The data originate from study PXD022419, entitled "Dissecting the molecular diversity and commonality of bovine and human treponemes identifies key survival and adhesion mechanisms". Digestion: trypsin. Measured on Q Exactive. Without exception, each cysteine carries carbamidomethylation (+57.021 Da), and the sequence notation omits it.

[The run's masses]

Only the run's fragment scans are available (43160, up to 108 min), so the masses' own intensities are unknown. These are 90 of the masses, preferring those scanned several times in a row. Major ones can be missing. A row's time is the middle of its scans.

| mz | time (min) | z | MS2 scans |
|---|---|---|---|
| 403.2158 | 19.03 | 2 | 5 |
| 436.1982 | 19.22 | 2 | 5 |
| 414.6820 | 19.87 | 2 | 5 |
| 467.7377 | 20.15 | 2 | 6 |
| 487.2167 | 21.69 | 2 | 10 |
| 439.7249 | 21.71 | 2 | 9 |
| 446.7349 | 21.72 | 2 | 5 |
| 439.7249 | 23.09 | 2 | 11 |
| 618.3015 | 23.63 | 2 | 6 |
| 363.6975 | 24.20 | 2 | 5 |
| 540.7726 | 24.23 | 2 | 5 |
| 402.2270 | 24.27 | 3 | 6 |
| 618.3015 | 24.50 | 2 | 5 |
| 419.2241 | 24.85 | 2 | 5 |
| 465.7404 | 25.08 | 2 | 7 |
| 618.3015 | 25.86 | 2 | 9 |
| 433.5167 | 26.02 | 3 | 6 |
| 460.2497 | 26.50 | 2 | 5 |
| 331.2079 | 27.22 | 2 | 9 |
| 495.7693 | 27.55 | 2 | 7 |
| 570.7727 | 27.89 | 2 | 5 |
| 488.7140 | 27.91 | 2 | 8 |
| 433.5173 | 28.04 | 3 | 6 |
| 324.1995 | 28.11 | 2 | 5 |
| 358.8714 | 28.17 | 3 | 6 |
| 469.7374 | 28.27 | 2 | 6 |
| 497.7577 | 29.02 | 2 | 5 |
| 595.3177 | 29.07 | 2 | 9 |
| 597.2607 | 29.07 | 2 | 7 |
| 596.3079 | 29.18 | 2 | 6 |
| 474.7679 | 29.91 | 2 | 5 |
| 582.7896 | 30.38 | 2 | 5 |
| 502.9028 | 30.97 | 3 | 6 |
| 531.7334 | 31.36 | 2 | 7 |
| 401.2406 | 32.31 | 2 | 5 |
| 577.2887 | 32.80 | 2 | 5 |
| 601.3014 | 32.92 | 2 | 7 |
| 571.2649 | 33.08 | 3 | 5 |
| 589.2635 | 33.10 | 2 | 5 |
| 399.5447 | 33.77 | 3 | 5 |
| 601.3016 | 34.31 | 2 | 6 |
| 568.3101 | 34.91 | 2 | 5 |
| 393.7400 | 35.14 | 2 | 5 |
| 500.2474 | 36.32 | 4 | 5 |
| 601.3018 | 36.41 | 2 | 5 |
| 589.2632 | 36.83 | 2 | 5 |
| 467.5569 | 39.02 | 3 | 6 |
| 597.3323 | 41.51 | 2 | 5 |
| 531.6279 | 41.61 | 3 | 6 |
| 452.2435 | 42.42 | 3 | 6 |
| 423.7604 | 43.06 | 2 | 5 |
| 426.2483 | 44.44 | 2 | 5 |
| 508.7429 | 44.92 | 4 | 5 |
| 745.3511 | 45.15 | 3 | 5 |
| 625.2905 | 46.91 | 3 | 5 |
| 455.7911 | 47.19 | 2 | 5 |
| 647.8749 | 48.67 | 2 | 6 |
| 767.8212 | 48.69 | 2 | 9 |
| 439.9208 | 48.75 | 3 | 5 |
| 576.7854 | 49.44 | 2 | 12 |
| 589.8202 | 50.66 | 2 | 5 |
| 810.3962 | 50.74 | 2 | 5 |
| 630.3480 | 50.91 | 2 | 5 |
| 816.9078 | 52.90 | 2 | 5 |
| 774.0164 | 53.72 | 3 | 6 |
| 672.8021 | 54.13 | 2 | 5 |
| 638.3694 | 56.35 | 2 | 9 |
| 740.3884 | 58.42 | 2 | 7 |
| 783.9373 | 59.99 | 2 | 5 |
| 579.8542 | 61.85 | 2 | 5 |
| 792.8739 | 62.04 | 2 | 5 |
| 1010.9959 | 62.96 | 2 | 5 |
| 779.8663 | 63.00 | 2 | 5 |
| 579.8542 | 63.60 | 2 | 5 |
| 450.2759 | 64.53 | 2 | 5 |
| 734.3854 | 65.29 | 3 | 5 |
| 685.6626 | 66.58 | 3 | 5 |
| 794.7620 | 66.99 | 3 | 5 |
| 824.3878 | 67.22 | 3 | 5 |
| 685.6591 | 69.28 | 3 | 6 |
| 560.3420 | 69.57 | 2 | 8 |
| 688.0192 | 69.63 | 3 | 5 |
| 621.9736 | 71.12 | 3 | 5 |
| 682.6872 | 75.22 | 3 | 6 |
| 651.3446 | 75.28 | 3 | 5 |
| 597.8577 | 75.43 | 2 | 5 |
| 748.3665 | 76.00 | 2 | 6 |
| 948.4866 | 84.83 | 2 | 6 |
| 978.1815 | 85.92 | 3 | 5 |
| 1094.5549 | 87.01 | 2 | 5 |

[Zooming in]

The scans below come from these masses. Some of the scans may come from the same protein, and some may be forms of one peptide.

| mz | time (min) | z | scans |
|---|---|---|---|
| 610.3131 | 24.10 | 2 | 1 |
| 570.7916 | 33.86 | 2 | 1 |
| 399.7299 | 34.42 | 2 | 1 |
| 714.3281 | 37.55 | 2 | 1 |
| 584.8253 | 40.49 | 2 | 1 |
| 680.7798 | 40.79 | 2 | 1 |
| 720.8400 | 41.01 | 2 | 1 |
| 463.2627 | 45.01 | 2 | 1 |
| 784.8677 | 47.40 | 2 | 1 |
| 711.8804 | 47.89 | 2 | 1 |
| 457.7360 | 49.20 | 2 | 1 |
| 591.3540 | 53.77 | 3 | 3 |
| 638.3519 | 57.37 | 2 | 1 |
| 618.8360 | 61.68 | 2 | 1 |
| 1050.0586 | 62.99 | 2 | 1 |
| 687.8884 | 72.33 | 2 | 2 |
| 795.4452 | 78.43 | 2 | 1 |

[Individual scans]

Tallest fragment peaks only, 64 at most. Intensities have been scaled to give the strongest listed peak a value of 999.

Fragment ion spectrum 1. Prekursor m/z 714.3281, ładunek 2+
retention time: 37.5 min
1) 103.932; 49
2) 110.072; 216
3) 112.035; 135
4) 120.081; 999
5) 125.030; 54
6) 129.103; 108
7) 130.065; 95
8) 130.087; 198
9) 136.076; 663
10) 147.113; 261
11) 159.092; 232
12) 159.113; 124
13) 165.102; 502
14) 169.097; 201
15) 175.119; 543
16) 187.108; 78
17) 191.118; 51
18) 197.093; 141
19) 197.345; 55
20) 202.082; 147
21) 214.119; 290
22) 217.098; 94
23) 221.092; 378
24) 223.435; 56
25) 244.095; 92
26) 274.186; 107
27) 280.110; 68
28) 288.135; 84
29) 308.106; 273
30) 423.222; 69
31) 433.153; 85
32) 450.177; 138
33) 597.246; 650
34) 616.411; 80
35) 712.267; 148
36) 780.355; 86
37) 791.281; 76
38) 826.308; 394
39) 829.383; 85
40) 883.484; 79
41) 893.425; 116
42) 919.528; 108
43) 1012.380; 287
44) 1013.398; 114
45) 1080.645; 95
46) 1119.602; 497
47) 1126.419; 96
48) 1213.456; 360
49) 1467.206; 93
Marked peaks:
| m/z | ion |
|---|---|
| 147.113 | y1 |
| 423.222 | y3 |
| 780.355 | y6 |
| 893.425 | y7 |
| 221.092 | b2 |
| 129.103 | y1-H2O |
| 130.087 | y1-NH3 |
| 120.081 | F immonium |
| 136.076 | Y immonium |
Best hit: YGANELENNFEK
Posterior probability: 90%
Probably mixed in: VNSNWNDFCDR (2+, m/z 713.80): y1 175.119, b2 214.119, y3 450.177, y4 597.246, y5 712.267, y6 826.308

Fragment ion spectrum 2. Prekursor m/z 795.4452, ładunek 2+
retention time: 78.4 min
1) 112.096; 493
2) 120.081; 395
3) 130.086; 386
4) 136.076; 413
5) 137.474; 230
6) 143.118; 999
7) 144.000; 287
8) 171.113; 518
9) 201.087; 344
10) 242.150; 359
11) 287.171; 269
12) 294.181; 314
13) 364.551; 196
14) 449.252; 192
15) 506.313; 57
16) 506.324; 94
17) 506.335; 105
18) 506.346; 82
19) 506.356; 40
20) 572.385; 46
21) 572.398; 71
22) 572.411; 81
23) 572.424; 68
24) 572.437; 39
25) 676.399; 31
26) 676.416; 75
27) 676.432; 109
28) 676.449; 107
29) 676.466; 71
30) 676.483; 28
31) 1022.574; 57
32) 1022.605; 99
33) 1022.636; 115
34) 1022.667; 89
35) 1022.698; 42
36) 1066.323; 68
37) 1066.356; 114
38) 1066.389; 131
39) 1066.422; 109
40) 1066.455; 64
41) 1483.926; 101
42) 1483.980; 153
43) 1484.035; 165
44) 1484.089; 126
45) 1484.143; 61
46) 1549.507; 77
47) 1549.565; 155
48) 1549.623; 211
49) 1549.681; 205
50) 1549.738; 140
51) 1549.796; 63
Marked peaks:
| m/z | ion |
|---|---|
| 294.181 | y2 |
| 506.335 | y4 |
| 676.432 | y6 |
| 171.113 | b2 |
| 242.150 | b3 |
| 130.086 | y1-NH3 |
| 143.118 | a2 |
| 120.081 | F immonium |
Best hit: GLAETLEEAGIVLFK
Posterior probability: 90%

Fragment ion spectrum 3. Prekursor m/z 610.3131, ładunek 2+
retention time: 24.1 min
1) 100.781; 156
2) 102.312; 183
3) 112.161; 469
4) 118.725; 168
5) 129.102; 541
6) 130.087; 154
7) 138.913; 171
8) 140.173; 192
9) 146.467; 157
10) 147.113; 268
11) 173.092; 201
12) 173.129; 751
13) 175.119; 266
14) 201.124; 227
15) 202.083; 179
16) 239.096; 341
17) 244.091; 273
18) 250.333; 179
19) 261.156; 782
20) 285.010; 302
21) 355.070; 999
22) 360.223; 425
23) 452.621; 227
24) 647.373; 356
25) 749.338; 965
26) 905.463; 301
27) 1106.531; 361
Marked peaks:
| m/z | ion |
|---|---|
| 147.113 | y1 |
| 261.156 | y2 |
| 360.223 | y3 |
| 647.373 | y6 |
| 905.463 | y8 |
| 1106.531 | y10 |
| 201.124 | b2 |
| 129.102 | y1-H2O |
| 130.087 | y1-NH3 |
| 173.129 | a2 |
Best hit: ISNEESSIVNK
Posterior probability: 99%

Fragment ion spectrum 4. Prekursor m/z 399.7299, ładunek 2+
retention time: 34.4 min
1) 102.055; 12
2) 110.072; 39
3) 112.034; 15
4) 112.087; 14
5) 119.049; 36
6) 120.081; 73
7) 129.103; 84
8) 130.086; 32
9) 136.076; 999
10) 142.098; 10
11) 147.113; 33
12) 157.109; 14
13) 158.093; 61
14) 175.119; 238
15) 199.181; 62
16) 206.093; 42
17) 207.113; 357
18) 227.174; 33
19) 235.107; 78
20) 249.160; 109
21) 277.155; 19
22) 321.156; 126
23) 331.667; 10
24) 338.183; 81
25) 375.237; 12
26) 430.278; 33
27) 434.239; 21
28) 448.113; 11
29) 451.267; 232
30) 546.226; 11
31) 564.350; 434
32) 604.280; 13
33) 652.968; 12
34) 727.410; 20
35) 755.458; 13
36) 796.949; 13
Marked peaks:
| m/z | ion |
|---|---|
| 147.113 | y1 |
| 564.350 | y5 |
| 727.410 | y6 |
| 235.107 | b2 |
| 434.239 | b4 |
| 129.103 | y1-H2O |
| 130.086 | y1-NH3 |
| 277.155 | y2-NH3 |
| 207.113 | a2 |
| 120.081 | F immonium |
| 136.076 | Y immonium |
Best hit: AYAKAFK
Posterior probability: 90%

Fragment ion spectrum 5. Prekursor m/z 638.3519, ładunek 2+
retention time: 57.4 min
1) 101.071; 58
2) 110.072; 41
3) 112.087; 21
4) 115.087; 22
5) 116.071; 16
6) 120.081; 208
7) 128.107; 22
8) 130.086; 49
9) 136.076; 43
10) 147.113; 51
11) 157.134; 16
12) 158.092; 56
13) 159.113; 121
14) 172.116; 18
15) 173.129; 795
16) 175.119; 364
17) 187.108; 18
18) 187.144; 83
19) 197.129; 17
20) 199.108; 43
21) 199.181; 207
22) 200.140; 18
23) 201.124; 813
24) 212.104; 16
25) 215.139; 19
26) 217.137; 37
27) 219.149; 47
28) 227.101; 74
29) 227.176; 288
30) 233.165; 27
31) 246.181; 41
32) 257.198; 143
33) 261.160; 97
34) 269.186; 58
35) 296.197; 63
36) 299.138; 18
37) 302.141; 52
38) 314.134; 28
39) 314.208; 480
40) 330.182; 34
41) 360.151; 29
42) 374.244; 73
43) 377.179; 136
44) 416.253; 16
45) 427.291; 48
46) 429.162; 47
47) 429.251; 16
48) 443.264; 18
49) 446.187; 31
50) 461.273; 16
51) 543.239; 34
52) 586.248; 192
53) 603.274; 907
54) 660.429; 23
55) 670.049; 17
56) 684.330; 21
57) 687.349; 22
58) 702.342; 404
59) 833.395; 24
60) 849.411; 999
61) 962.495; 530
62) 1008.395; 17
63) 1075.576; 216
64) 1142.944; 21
Marked peaks:
| m/z | ion |
|---|---|
| 175.119 | y1 |
| 377.179 | y3 |
| 603.274 | y5 |
| 302.141 | y5++ |
| 702.342 | y6 |
| 849.411 | y7 |
| 962.495 | y8 |
| 1075.576 | y9 |
| 201.124 | b2 |
| 314.208 | b3 |
| 427.291 | b4 |
| 158.092 | y1-NH3 |
| 360.151 | y3-NH3 |
| 586.248 | y5-NH3 |
| 684.330 | y6-H2O |
| 296.197 | b3-H2O |
| 173.129 | a2 |
| 197.129 | VP internal |
| 199.108 | PE-CO internal |
| 199.181 | IL-CO internal |
| 227.101 | PE internal |
| 227.176 | IL internal |
| 233.165 | LF-CO internal |
| 261.160 | LF internal |
| 314.134 | PES internal |
| 374.244 | LLF internal |
| 429.162 | PESD internal |
| 112.087 | R-NH3 immonium |
| 120.081 | F immonium |
Best hit: SILLFVPESDR
Posterior probability: 99%

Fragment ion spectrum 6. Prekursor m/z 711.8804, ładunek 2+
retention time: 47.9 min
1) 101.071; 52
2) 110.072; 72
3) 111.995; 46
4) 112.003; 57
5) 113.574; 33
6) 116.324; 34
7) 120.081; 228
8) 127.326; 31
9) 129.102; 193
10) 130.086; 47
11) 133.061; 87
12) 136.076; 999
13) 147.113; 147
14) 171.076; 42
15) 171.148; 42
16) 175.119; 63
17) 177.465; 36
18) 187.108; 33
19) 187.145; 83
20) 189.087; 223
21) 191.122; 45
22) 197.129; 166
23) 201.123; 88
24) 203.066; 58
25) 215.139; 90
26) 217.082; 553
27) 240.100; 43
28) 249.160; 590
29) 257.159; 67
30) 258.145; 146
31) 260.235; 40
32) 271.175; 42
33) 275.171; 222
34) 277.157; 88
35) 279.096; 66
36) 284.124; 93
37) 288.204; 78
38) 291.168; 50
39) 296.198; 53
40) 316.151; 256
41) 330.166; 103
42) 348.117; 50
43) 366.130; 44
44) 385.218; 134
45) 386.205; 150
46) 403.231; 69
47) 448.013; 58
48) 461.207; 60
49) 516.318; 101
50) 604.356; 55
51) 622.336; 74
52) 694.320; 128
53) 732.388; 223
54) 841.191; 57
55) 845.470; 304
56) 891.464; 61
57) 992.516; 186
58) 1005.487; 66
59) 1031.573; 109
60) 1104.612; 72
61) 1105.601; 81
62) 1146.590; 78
Marked peaks:
| m/z | ion |
|---|---|
| 147.113 | y1 |
| 275.171 | y2 |
| 403.231 | y3 |
| 516.318 | y4 |
| 732.388 | y6 |
| 845.470 | y7 |
| 1031.573 | y9 |
| 1146.590 | y10 |
| 277.157 | b2 |
| 129.102 | y1-H2O |
| 130.086 | y1-NH3 |
| 257.159 | y2-H2O |
| 258.145 | y2-NH3 |
| 385.218 | y3-H2O |
| 386.205 | y3-NH3 |
| 461.207 | b4-H2O |
| 249.160 | a2 |
| 187.108 | SV internal |
| 187.145 | LT-CO internal |
| 189.087 | TD-CO internal |
| 197.129 | LT-H2O internal |
| 203.066 | DS internal |
| 215.139 | LT internal |
| 217.082 | TD internal |
| 279.096 | YD internal |
| 330.166 | LTD internal |
| 348.117 | YDS-H2O internal |
| 366.130 | YDS internal |
| 101.071 | Q immonium |
| 136.076 | Y immonium |
Best hit: LYDSVLTDIQQK
Posterior probability: 99%

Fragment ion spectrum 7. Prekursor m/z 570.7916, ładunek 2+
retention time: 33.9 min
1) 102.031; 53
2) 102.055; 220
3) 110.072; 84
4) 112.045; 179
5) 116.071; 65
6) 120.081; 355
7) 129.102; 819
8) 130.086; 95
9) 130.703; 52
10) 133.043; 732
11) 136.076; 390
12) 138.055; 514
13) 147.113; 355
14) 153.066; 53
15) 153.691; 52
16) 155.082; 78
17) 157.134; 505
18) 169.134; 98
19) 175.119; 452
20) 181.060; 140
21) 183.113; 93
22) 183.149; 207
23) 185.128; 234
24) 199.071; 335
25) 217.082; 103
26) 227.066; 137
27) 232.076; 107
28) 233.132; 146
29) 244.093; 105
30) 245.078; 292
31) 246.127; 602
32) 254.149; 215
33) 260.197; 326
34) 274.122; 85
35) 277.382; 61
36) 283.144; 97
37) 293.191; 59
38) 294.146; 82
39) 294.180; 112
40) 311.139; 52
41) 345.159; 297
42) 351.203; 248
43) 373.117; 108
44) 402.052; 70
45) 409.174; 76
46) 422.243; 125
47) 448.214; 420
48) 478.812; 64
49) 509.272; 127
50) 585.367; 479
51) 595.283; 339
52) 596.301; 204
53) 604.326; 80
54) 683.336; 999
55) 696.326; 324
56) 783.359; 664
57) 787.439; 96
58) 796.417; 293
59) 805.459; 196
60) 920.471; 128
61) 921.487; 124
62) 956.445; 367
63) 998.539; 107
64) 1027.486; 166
Marked peaks:
| m/z | ion |
|---|---|
| 147.113 | y1 |
| 294.180 | y2 |
| 351.203 | y3 |
| 422.243 | y4 |
| 509.272 | y5 |
| 596.301 | y6 |
| 683.336 | y7 |
| 796.417 | y8 |
| 956.445 | y9 |
| 1027.486 | y10 |
| 185.128 | b2 |
| 345.159 | b3 |
| 129.102 | y1-H2O |
| 130.086 | y1-NH3 |
| 157.134 | a2 |
| 120.081 | F immonium |
| 133.043 | C(cam) immonium |
Best hit: IACLSSSAGFK
Posterior probability: 99%
Probably mixed in: EDLSTFGSER (2+, m/z 570.76): y1 175.119, b2 245.078, y4 448.214, y5 595.283, y6 696.326, y7 783.359

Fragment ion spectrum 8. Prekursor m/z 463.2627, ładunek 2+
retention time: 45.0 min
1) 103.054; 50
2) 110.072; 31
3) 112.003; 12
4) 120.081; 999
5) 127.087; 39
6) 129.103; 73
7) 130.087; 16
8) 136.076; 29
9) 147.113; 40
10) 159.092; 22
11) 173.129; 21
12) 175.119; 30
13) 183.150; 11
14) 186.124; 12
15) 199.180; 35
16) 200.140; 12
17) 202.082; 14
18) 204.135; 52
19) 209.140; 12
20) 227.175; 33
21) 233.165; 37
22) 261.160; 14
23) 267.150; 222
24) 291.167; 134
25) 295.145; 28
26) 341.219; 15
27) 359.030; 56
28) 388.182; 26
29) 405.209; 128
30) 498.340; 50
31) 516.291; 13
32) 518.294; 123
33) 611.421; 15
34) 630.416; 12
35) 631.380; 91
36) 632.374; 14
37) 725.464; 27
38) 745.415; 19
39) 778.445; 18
Marked peaks:
| m/z | ion |
|---|---|
| 147.113 | y1 |
| 204.135 | y2 |
| 291.167 | y3 |
| 405.209 | y4 |
| 518.294 | y5 |
| 631.380 | y6 |
| 778.445 | y7 |
| 295.145 | b2 |
| 129.103 | y1-H2O |
| 130.087 | y1-NH3 |
| 186.124 | y2-H2O |
| 388.182 | y4-NH3 |
| 267.150 | a2 |
| 199.180 | IL-CO internal |
| 202.082 | NS internal |
| 227.175 | IL internal |
| 233.165 | FI-CO internal |
| 261.160 | FI internal |
| 341.219 | ILN internal |
| 120.081 | F immonium |
Best hit: FFILNSGK
Posterior probability: 99%

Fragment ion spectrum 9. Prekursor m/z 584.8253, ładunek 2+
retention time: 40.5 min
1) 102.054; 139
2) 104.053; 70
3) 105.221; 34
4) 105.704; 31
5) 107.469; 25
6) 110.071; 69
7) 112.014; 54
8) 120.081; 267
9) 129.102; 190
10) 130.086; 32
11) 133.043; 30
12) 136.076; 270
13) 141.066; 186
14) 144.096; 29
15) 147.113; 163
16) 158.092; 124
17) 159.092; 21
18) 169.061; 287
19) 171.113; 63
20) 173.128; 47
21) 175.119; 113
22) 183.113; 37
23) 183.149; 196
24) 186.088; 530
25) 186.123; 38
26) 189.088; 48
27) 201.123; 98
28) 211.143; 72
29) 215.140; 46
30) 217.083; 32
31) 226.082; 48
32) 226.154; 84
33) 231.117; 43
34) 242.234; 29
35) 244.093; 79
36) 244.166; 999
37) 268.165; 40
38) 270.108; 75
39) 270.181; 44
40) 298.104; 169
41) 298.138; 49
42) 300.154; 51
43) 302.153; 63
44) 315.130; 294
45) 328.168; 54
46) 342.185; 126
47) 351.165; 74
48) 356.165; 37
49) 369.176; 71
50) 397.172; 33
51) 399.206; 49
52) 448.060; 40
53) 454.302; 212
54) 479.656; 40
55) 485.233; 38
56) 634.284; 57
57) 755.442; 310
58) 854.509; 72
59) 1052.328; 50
Marked peaks:
| m/z | ion |
|---|---|
| 147.113 | y1 |
| 244.166 | y2 |
| 454.302 | y4 |
| 755.442 | y7 |
| 854.509 | y8 |
| 186.088 | b2 |
| 315.130 | b3 |
| 485.233 | b5 |
| 129.102 | y1-H2O |
| 130.086 | y1-NH3 |
| 226.154 | y2-H2O |
| 169.061 | b2-NH3 |
| 298.104 | b3-NH3 |
| 397.172 | b4-NH3 |
| 158.092 | a2 |
| 171.113 | VA internal |
| 183.149 | PI-CO internal |
| 211.143 | PI internal |
| 226.082 | NE-H2O internal |
| 231.117 | VM internal |
| 244.093 | NE internal |
| 270.181 | VAV internal |
| 300.154 | EVA internal |
| 302.153 | AVM internal |
| 328.168 | VMP internal |
| 342.185 | MPI internal |
| 399.206 | AVMP internal |
| 102.054 | E immonium |
| 104.053 | M immonium |
Best hit: ANEVAVMPIPK
Posterior probability: 99%

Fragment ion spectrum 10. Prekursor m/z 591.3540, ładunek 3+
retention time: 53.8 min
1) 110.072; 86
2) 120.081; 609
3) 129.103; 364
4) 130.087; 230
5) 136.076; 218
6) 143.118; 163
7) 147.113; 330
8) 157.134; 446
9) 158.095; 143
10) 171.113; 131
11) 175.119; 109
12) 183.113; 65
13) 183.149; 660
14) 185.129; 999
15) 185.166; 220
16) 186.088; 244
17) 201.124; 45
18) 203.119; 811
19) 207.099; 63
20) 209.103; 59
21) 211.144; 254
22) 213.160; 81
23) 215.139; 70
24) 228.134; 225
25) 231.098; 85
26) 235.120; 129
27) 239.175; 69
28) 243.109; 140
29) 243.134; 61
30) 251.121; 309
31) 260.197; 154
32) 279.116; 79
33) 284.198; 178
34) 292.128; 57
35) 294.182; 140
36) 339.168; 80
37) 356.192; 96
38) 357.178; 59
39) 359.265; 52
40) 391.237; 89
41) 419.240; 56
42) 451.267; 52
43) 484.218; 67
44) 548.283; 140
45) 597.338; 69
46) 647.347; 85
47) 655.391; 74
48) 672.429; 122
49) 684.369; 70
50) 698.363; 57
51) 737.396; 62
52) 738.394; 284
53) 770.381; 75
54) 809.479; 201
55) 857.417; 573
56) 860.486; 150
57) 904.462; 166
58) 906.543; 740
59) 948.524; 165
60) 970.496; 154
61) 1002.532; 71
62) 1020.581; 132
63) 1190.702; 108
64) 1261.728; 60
Marked peaks:
| m/z | ion |
|---|---|
| 147.113 | y1 |
| 260.197 | y2 |
| 359.265 | y3 |
| 672.429 | y6 |
| 906.543 | y8 |
| 1020.581 | y9 |
| 1190.702 | y11 |
| 1261.728 | y12 |
| 185.129 | b2 |
| 284.198 | b3 |
| 129.103 | y1-H2O |
| 130.087 | y1-NH3 |
| 157.134 | a2 |
| 243.109 | NAG internal |
| 356.192 | LNAG internal |
| 419.240 | PHAI internal |
| 548.283 | PHAIE internal |
| 110.072 | H immonium |
Best hit: IAVLNAGLNPHAIEVLK
Posterior probability: 99%
Probably mixed in: IPISGFDLYR (2+, m/z 590.82): y1 175.119, b2 211.144, y3 451.267, y6 770.381, y7 857.417, y8 970.496

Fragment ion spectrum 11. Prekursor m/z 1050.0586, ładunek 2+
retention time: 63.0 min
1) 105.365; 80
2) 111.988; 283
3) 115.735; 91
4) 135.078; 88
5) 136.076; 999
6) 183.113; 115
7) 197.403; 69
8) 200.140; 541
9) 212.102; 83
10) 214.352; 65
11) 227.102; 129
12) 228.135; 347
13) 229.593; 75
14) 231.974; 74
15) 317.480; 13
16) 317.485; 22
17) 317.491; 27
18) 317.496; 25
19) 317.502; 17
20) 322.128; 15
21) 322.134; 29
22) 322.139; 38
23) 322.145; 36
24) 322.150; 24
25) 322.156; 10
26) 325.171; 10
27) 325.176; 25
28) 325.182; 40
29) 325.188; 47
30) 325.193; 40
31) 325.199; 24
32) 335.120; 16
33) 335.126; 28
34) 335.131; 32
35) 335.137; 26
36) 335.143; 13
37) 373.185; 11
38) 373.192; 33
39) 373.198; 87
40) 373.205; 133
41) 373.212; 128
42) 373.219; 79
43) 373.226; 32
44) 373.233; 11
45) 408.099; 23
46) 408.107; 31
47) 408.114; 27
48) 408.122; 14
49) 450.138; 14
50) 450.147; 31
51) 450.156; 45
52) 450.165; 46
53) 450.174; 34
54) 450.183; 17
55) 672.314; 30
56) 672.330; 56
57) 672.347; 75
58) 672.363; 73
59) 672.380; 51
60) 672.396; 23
Marked peaks: no ion series assigned
Best hit: no peptide assigned

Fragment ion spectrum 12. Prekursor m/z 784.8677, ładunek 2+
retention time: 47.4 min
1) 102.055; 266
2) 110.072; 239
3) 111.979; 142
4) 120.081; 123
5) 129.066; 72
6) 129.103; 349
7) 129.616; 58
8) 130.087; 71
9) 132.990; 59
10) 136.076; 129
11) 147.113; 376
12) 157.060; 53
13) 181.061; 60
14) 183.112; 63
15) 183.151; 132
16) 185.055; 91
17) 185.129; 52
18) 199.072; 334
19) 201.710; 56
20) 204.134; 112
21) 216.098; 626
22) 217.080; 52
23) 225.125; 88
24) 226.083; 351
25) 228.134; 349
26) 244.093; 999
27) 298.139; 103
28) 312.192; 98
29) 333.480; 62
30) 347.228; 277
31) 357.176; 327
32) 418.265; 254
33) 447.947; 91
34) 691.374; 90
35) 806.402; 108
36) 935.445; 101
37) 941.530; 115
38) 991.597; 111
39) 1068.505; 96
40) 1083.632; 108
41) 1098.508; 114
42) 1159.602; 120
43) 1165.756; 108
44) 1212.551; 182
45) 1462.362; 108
Marked peaks:
| m/z | ion |
|---|---|
| 147.113 | y1 |
| 347.228 | y3 |
| 418.265 | y4 |
| 691.374 | y6 |
| 806.402 | y7 |
| 935.445 | y8 |
| 1098.508 | y9 |
| 1212.551 | y10 |
| 244.093 | b2 |
| 357.176 | b3 |
| 129.103 | y1-H2O |
| 130.087 | y1-NH3 |
| 226.083 | b2-H2O |
| 216.098 | a2 |
| 185.129 | IA internal |
| 228.134 | LN internal |
| 102.055 | E immonium |
| 136.076 | Y immonium |
Best hit: NELNYEDCIASLK
Posterior probability: 99%

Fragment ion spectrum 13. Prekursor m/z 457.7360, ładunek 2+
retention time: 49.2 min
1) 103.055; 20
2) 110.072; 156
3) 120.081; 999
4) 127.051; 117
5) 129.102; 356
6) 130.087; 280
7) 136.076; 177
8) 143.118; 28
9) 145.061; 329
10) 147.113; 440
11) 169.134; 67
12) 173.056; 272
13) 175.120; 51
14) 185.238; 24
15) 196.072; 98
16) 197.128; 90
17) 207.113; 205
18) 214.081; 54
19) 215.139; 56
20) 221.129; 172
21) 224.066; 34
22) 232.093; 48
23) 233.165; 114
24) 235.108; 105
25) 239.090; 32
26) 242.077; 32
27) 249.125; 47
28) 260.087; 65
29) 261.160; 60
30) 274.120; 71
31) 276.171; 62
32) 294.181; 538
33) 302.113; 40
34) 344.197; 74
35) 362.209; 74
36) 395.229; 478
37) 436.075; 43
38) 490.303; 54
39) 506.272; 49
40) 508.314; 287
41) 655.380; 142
Marked peaks:
| m/z | ion |
|---|---|
| 147.113 | y1 |
| 294.181 | y2 |
| 395.229 | y3 |
| 508.314 | y4 |
| 655.380 | y5 |
| 173.056 | b2 |
| 260.087 | b3 |
| 129.102 | y1-H2O |
| 130.087 | y1-NH3 |
| 276.171 | y2-H2O |
| 490.303 | y4-H2O |
| 242.077 | b3-H2O |
| 145.061 | a2 |
| 232.093 | a3 |
| 197.128 | LT-H2O internal |
| 207.113 | SF-CO internal |
| 215.139 | LT internal |
| 221.129 | TF-CO internal |
| 233.165 | FL-CO internal |
| 235.108 | SF internal |
| 249.125 | TF internal |
| 261.160 | FL internal |
| 344.197 | FLT-H2O internal |
| 362.209 | FLT internal |
| 120.081 | F immonium |
Best hit: DGSFLTFK
Posterior probability: 99%

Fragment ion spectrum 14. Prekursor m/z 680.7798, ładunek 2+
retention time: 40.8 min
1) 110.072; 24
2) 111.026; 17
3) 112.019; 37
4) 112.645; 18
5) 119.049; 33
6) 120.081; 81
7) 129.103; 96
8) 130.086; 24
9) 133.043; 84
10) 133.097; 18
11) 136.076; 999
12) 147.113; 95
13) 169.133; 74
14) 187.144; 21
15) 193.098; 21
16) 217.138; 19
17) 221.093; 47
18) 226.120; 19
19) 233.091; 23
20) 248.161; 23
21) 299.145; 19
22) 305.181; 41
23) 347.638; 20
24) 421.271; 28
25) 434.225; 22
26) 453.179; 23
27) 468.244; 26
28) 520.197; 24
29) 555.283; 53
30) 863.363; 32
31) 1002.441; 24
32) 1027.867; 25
Marked peaks:
| m/z | ion |
|---|---|
| 147.113 | y1 |
| 248.161 | y2 |
| 305.181 | y3 |
| 468.244 | y4 |
| 555.283 | y5 |
| 129.103 | y1-H2O |
| 130.086 | y1-NH3 |
| 193.098 | GY-CO internal |
| 221.093 | GY internal |
| 120.081 | F immonium |
| 133.043 | C(cam) immonium |
| 136.076 | Y immonium |
Best hit: YDGYCFSYGTK
Posterior probability: 98%

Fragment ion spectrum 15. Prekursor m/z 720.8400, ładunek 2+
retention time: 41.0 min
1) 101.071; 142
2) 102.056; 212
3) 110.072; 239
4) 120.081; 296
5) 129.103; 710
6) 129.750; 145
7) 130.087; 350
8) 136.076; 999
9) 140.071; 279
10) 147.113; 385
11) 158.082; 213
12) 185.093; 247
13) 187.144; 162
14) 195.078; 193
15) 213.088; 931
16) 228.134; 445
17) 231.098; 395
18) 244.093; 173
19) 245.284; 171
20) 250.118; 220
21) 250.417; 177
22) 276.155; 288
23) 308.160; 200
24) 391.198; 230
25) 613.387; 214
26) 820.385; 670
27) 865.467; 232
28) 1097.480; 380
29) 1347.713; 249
Marked peaks:
| m/z | ion |
|---|---|
| 147.113 | y1 |
| 276.155 | y2 |
| 820.385 | y7 |
| 1097.480 | y9 |
| 231.098 | b2 |
| 129.103 | y1-H2O |
| 130.087 | y1-NH3 |
| 213.088 | b2-H2O |
| 102.056 | a1 |
| 228.134 | IN internal |
| 244.093 | QD internal |
| 391.198 | INY internal |
| 101.071 | Q immonium |
| 136.076 | Y immonium |
Best hit: ETINYVQDAMEK
Posterior probability: 90%

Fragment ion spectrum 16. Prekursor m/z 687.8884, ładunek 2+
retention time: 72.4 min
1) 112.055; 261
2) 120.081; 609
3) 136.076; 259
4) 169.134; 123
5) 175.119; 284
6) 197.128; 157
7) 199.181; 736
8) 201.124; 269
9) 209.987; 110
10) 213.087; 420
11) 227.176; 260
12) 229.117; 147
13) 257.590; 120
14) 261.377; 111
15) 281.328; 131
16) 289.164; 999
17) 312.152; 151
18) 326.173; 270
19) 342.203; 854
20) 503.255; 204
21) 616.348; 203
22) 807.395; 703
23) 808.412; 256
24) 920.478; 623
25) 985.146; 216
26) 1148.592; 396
Marked peaks:
| m/z | ion |
|---|---|
| 175.119 | y1 |
| 807.395 | y7 |
| 920.478 | y8 |
| 1148.592 | y10 |
| 227.176 | b2 |
| 342.203 | b3 |
| 199.181 | a2 |
| 201.124 | SI internal |
| 229.117 | LD internal |
Best hit: LLDLLTEMASIR
Posterior probability: 90%

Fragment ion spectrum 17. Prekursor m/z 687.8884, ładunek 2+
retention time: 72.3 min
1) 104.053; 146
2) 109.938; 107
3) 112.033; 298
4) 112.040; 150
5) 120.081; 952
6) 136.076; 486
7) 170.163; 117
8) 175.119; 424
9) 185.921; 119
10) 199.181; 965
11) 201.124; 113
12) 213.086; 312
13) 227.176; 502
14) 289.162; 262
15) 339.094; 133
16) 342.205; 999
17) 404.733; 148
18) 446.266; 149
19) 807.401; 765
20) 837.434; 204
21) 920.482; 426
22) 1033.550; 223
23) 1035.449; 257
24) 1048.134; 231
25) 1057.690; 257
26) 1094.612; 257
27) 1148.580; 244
Same precursor as scan 16 and at about the same time. Shared peaks include that scan's b2, b3, y1, y7, y8 and y10.
Marked peaks:
| m/z | ion |
|---|---|
| 175.119 | y1 |
| 446.266 | y4 |
| 807.401 | y7 |
| 920.482 | y8 |
| 1148.580 | y10 |
| 227.176 | b2 |
| 342.205 | b3 |
| 199.181 | a2 |
| 201.124 | SI internal |
| 104.053 | M immonium |
Best hit: LLDLLTEMASIR
Posterior probability: 99%

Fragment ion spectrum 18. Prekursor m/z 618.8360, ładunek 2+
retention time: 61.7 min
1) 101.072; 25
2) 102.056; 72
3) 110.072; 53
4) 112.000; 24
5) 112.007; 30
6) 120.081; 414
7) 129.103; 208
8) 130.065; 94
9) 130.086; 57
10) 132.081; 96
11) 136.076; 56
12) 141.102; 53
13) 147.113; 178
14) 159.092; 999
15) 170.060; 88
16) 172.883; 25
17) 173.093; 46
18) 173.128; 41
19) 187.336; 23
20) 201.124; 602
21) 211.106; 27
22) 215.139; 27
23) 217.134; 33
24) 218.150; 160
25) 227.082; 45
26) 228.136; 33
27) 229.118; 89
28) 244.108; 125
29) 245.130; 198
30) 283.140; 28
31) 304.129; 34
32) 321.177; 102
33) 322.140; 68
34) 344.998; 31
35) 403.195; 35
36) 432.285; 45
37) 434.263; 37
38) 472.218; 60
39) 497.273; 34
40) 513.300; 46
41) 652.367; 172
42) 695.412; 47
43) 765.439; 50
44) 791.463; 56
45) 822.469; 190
Marked peaks:
| m/z | ion |
|---|---|
| 147.113 | y1 |
| 218.150 | y2 |
| 432.285 | y4 |
| 652.367 | y6 |
| 765.439 | y7 |
| 822.469 | y8 |
| 229.118 | b2 |
| 472.218 | b4 |
| 129.103 | y1-H2O |
| 130.086 | y1-NH3 |
| 211.106 | b2-H2O |
| 201.124 | a2 |
| 215.139 | TI internal |
| 228.136 | GIG internal |
| 244.108 | WG internal |
| 304.129 | GYT-H2O internal |
| 322.140 | GYT internal |
| 136.076 | Y immonium |
| 159.092 | W immonium |
Best hit: DIWGIGYTIAK
Posterior probability: 99%

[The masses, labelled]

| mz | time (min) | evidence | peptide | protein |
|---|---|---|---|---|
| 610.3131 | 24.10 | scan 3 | ISNEESSIVNK | Uncharacterized protein (S6A808) |
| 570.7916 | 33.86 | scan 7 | IACLSSSAGFK | CpXC domain-containing protein (S5ZU52) |
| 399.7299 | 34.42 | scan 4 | AYAKAFK | RNA polymerase sigma-24 factor (S5ZL20) |
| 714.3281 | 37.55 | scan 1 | YGANELENNFEK | ATPase AAA (S5ZJ35) |
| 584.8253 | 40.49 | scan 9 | ANEVAVMPIPK | CpXC domain-containing protein (S5ZU52) |
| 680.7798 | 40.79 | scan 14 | YDGYCFSYGTK | ATPase AAA (S5ZJ35) |
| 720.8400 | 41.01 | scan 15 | ETINYVQDAMEK | RNA polymerase sigma-24 factor (S5ZL20) |
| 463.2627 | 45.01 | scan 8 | FFILNSGK | CpXC domain-containing protein (S5ZU52) |
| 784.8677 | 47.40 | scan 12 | NELNYEDCIASLK | ATPase AAA (S5ZJ35) |
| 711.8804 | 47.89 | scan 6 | LYDSVLTDIQQK | CpXC domain-containing protein (S5ZU52) |
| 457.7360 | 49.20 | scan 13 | DGSFLTFK | CpXC domain-containing protein (S5ZU52) |
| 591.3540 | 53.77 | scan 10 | IAVLNAGLNPHAIEVLK | CpXC domain-containing protein (S5ZU52) |
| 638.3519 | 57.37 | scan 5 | SILLFVPESDR | CpXC domain-containing protein (S5ZU52) |
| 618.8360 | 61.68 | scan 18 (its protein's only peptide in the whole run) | DIWGIGYTIAK | N-acetyltransferase GCN5 (S5ZYM6) (rests on one peptide) |
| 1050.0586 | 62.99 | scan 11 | unlabelled | - |
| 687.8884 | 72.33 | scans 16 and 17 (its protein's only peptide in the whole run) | LLDLLTEMASIR | a variant or close relative of atpD (rests on one peptide) |
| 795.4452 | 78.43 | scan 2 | GLAETLEEAGIVLFK | Uncharacterized protein (S6A808) |

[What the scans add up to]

- Scans 1, 12 and 14: 3 peptides of ATPase AAA (TPE_0029, S5ZJ35, Treponema pedis). These scans cover residues 125-136, 254-266 and 269-279 of its 537 residues.
- Scans 2 and 3: 2 peptides of Uncharacterized protein (TPE_0513, S6A808, Treponema pedis). These scans cover residues 163-173 and 246-260 of its 579 residues.
- Scans 4 and 15: 2 peptides of RNA polymerase sigma-24 factor (TPE_0771, S5ZL20, Treponema pedis). These scans cover residues 90-96 and 113-124 of its 181 residues.
- Scans 5, 6, 7, 8, 9, 10 and 13: 7 peptides of CpXC domain-containing protein (TPE_1205, S5ZU52, Treponema pedis). These scans cover residues 33-40, 63-84, 116-140, 168-178 and 180-191 of its 218 residues.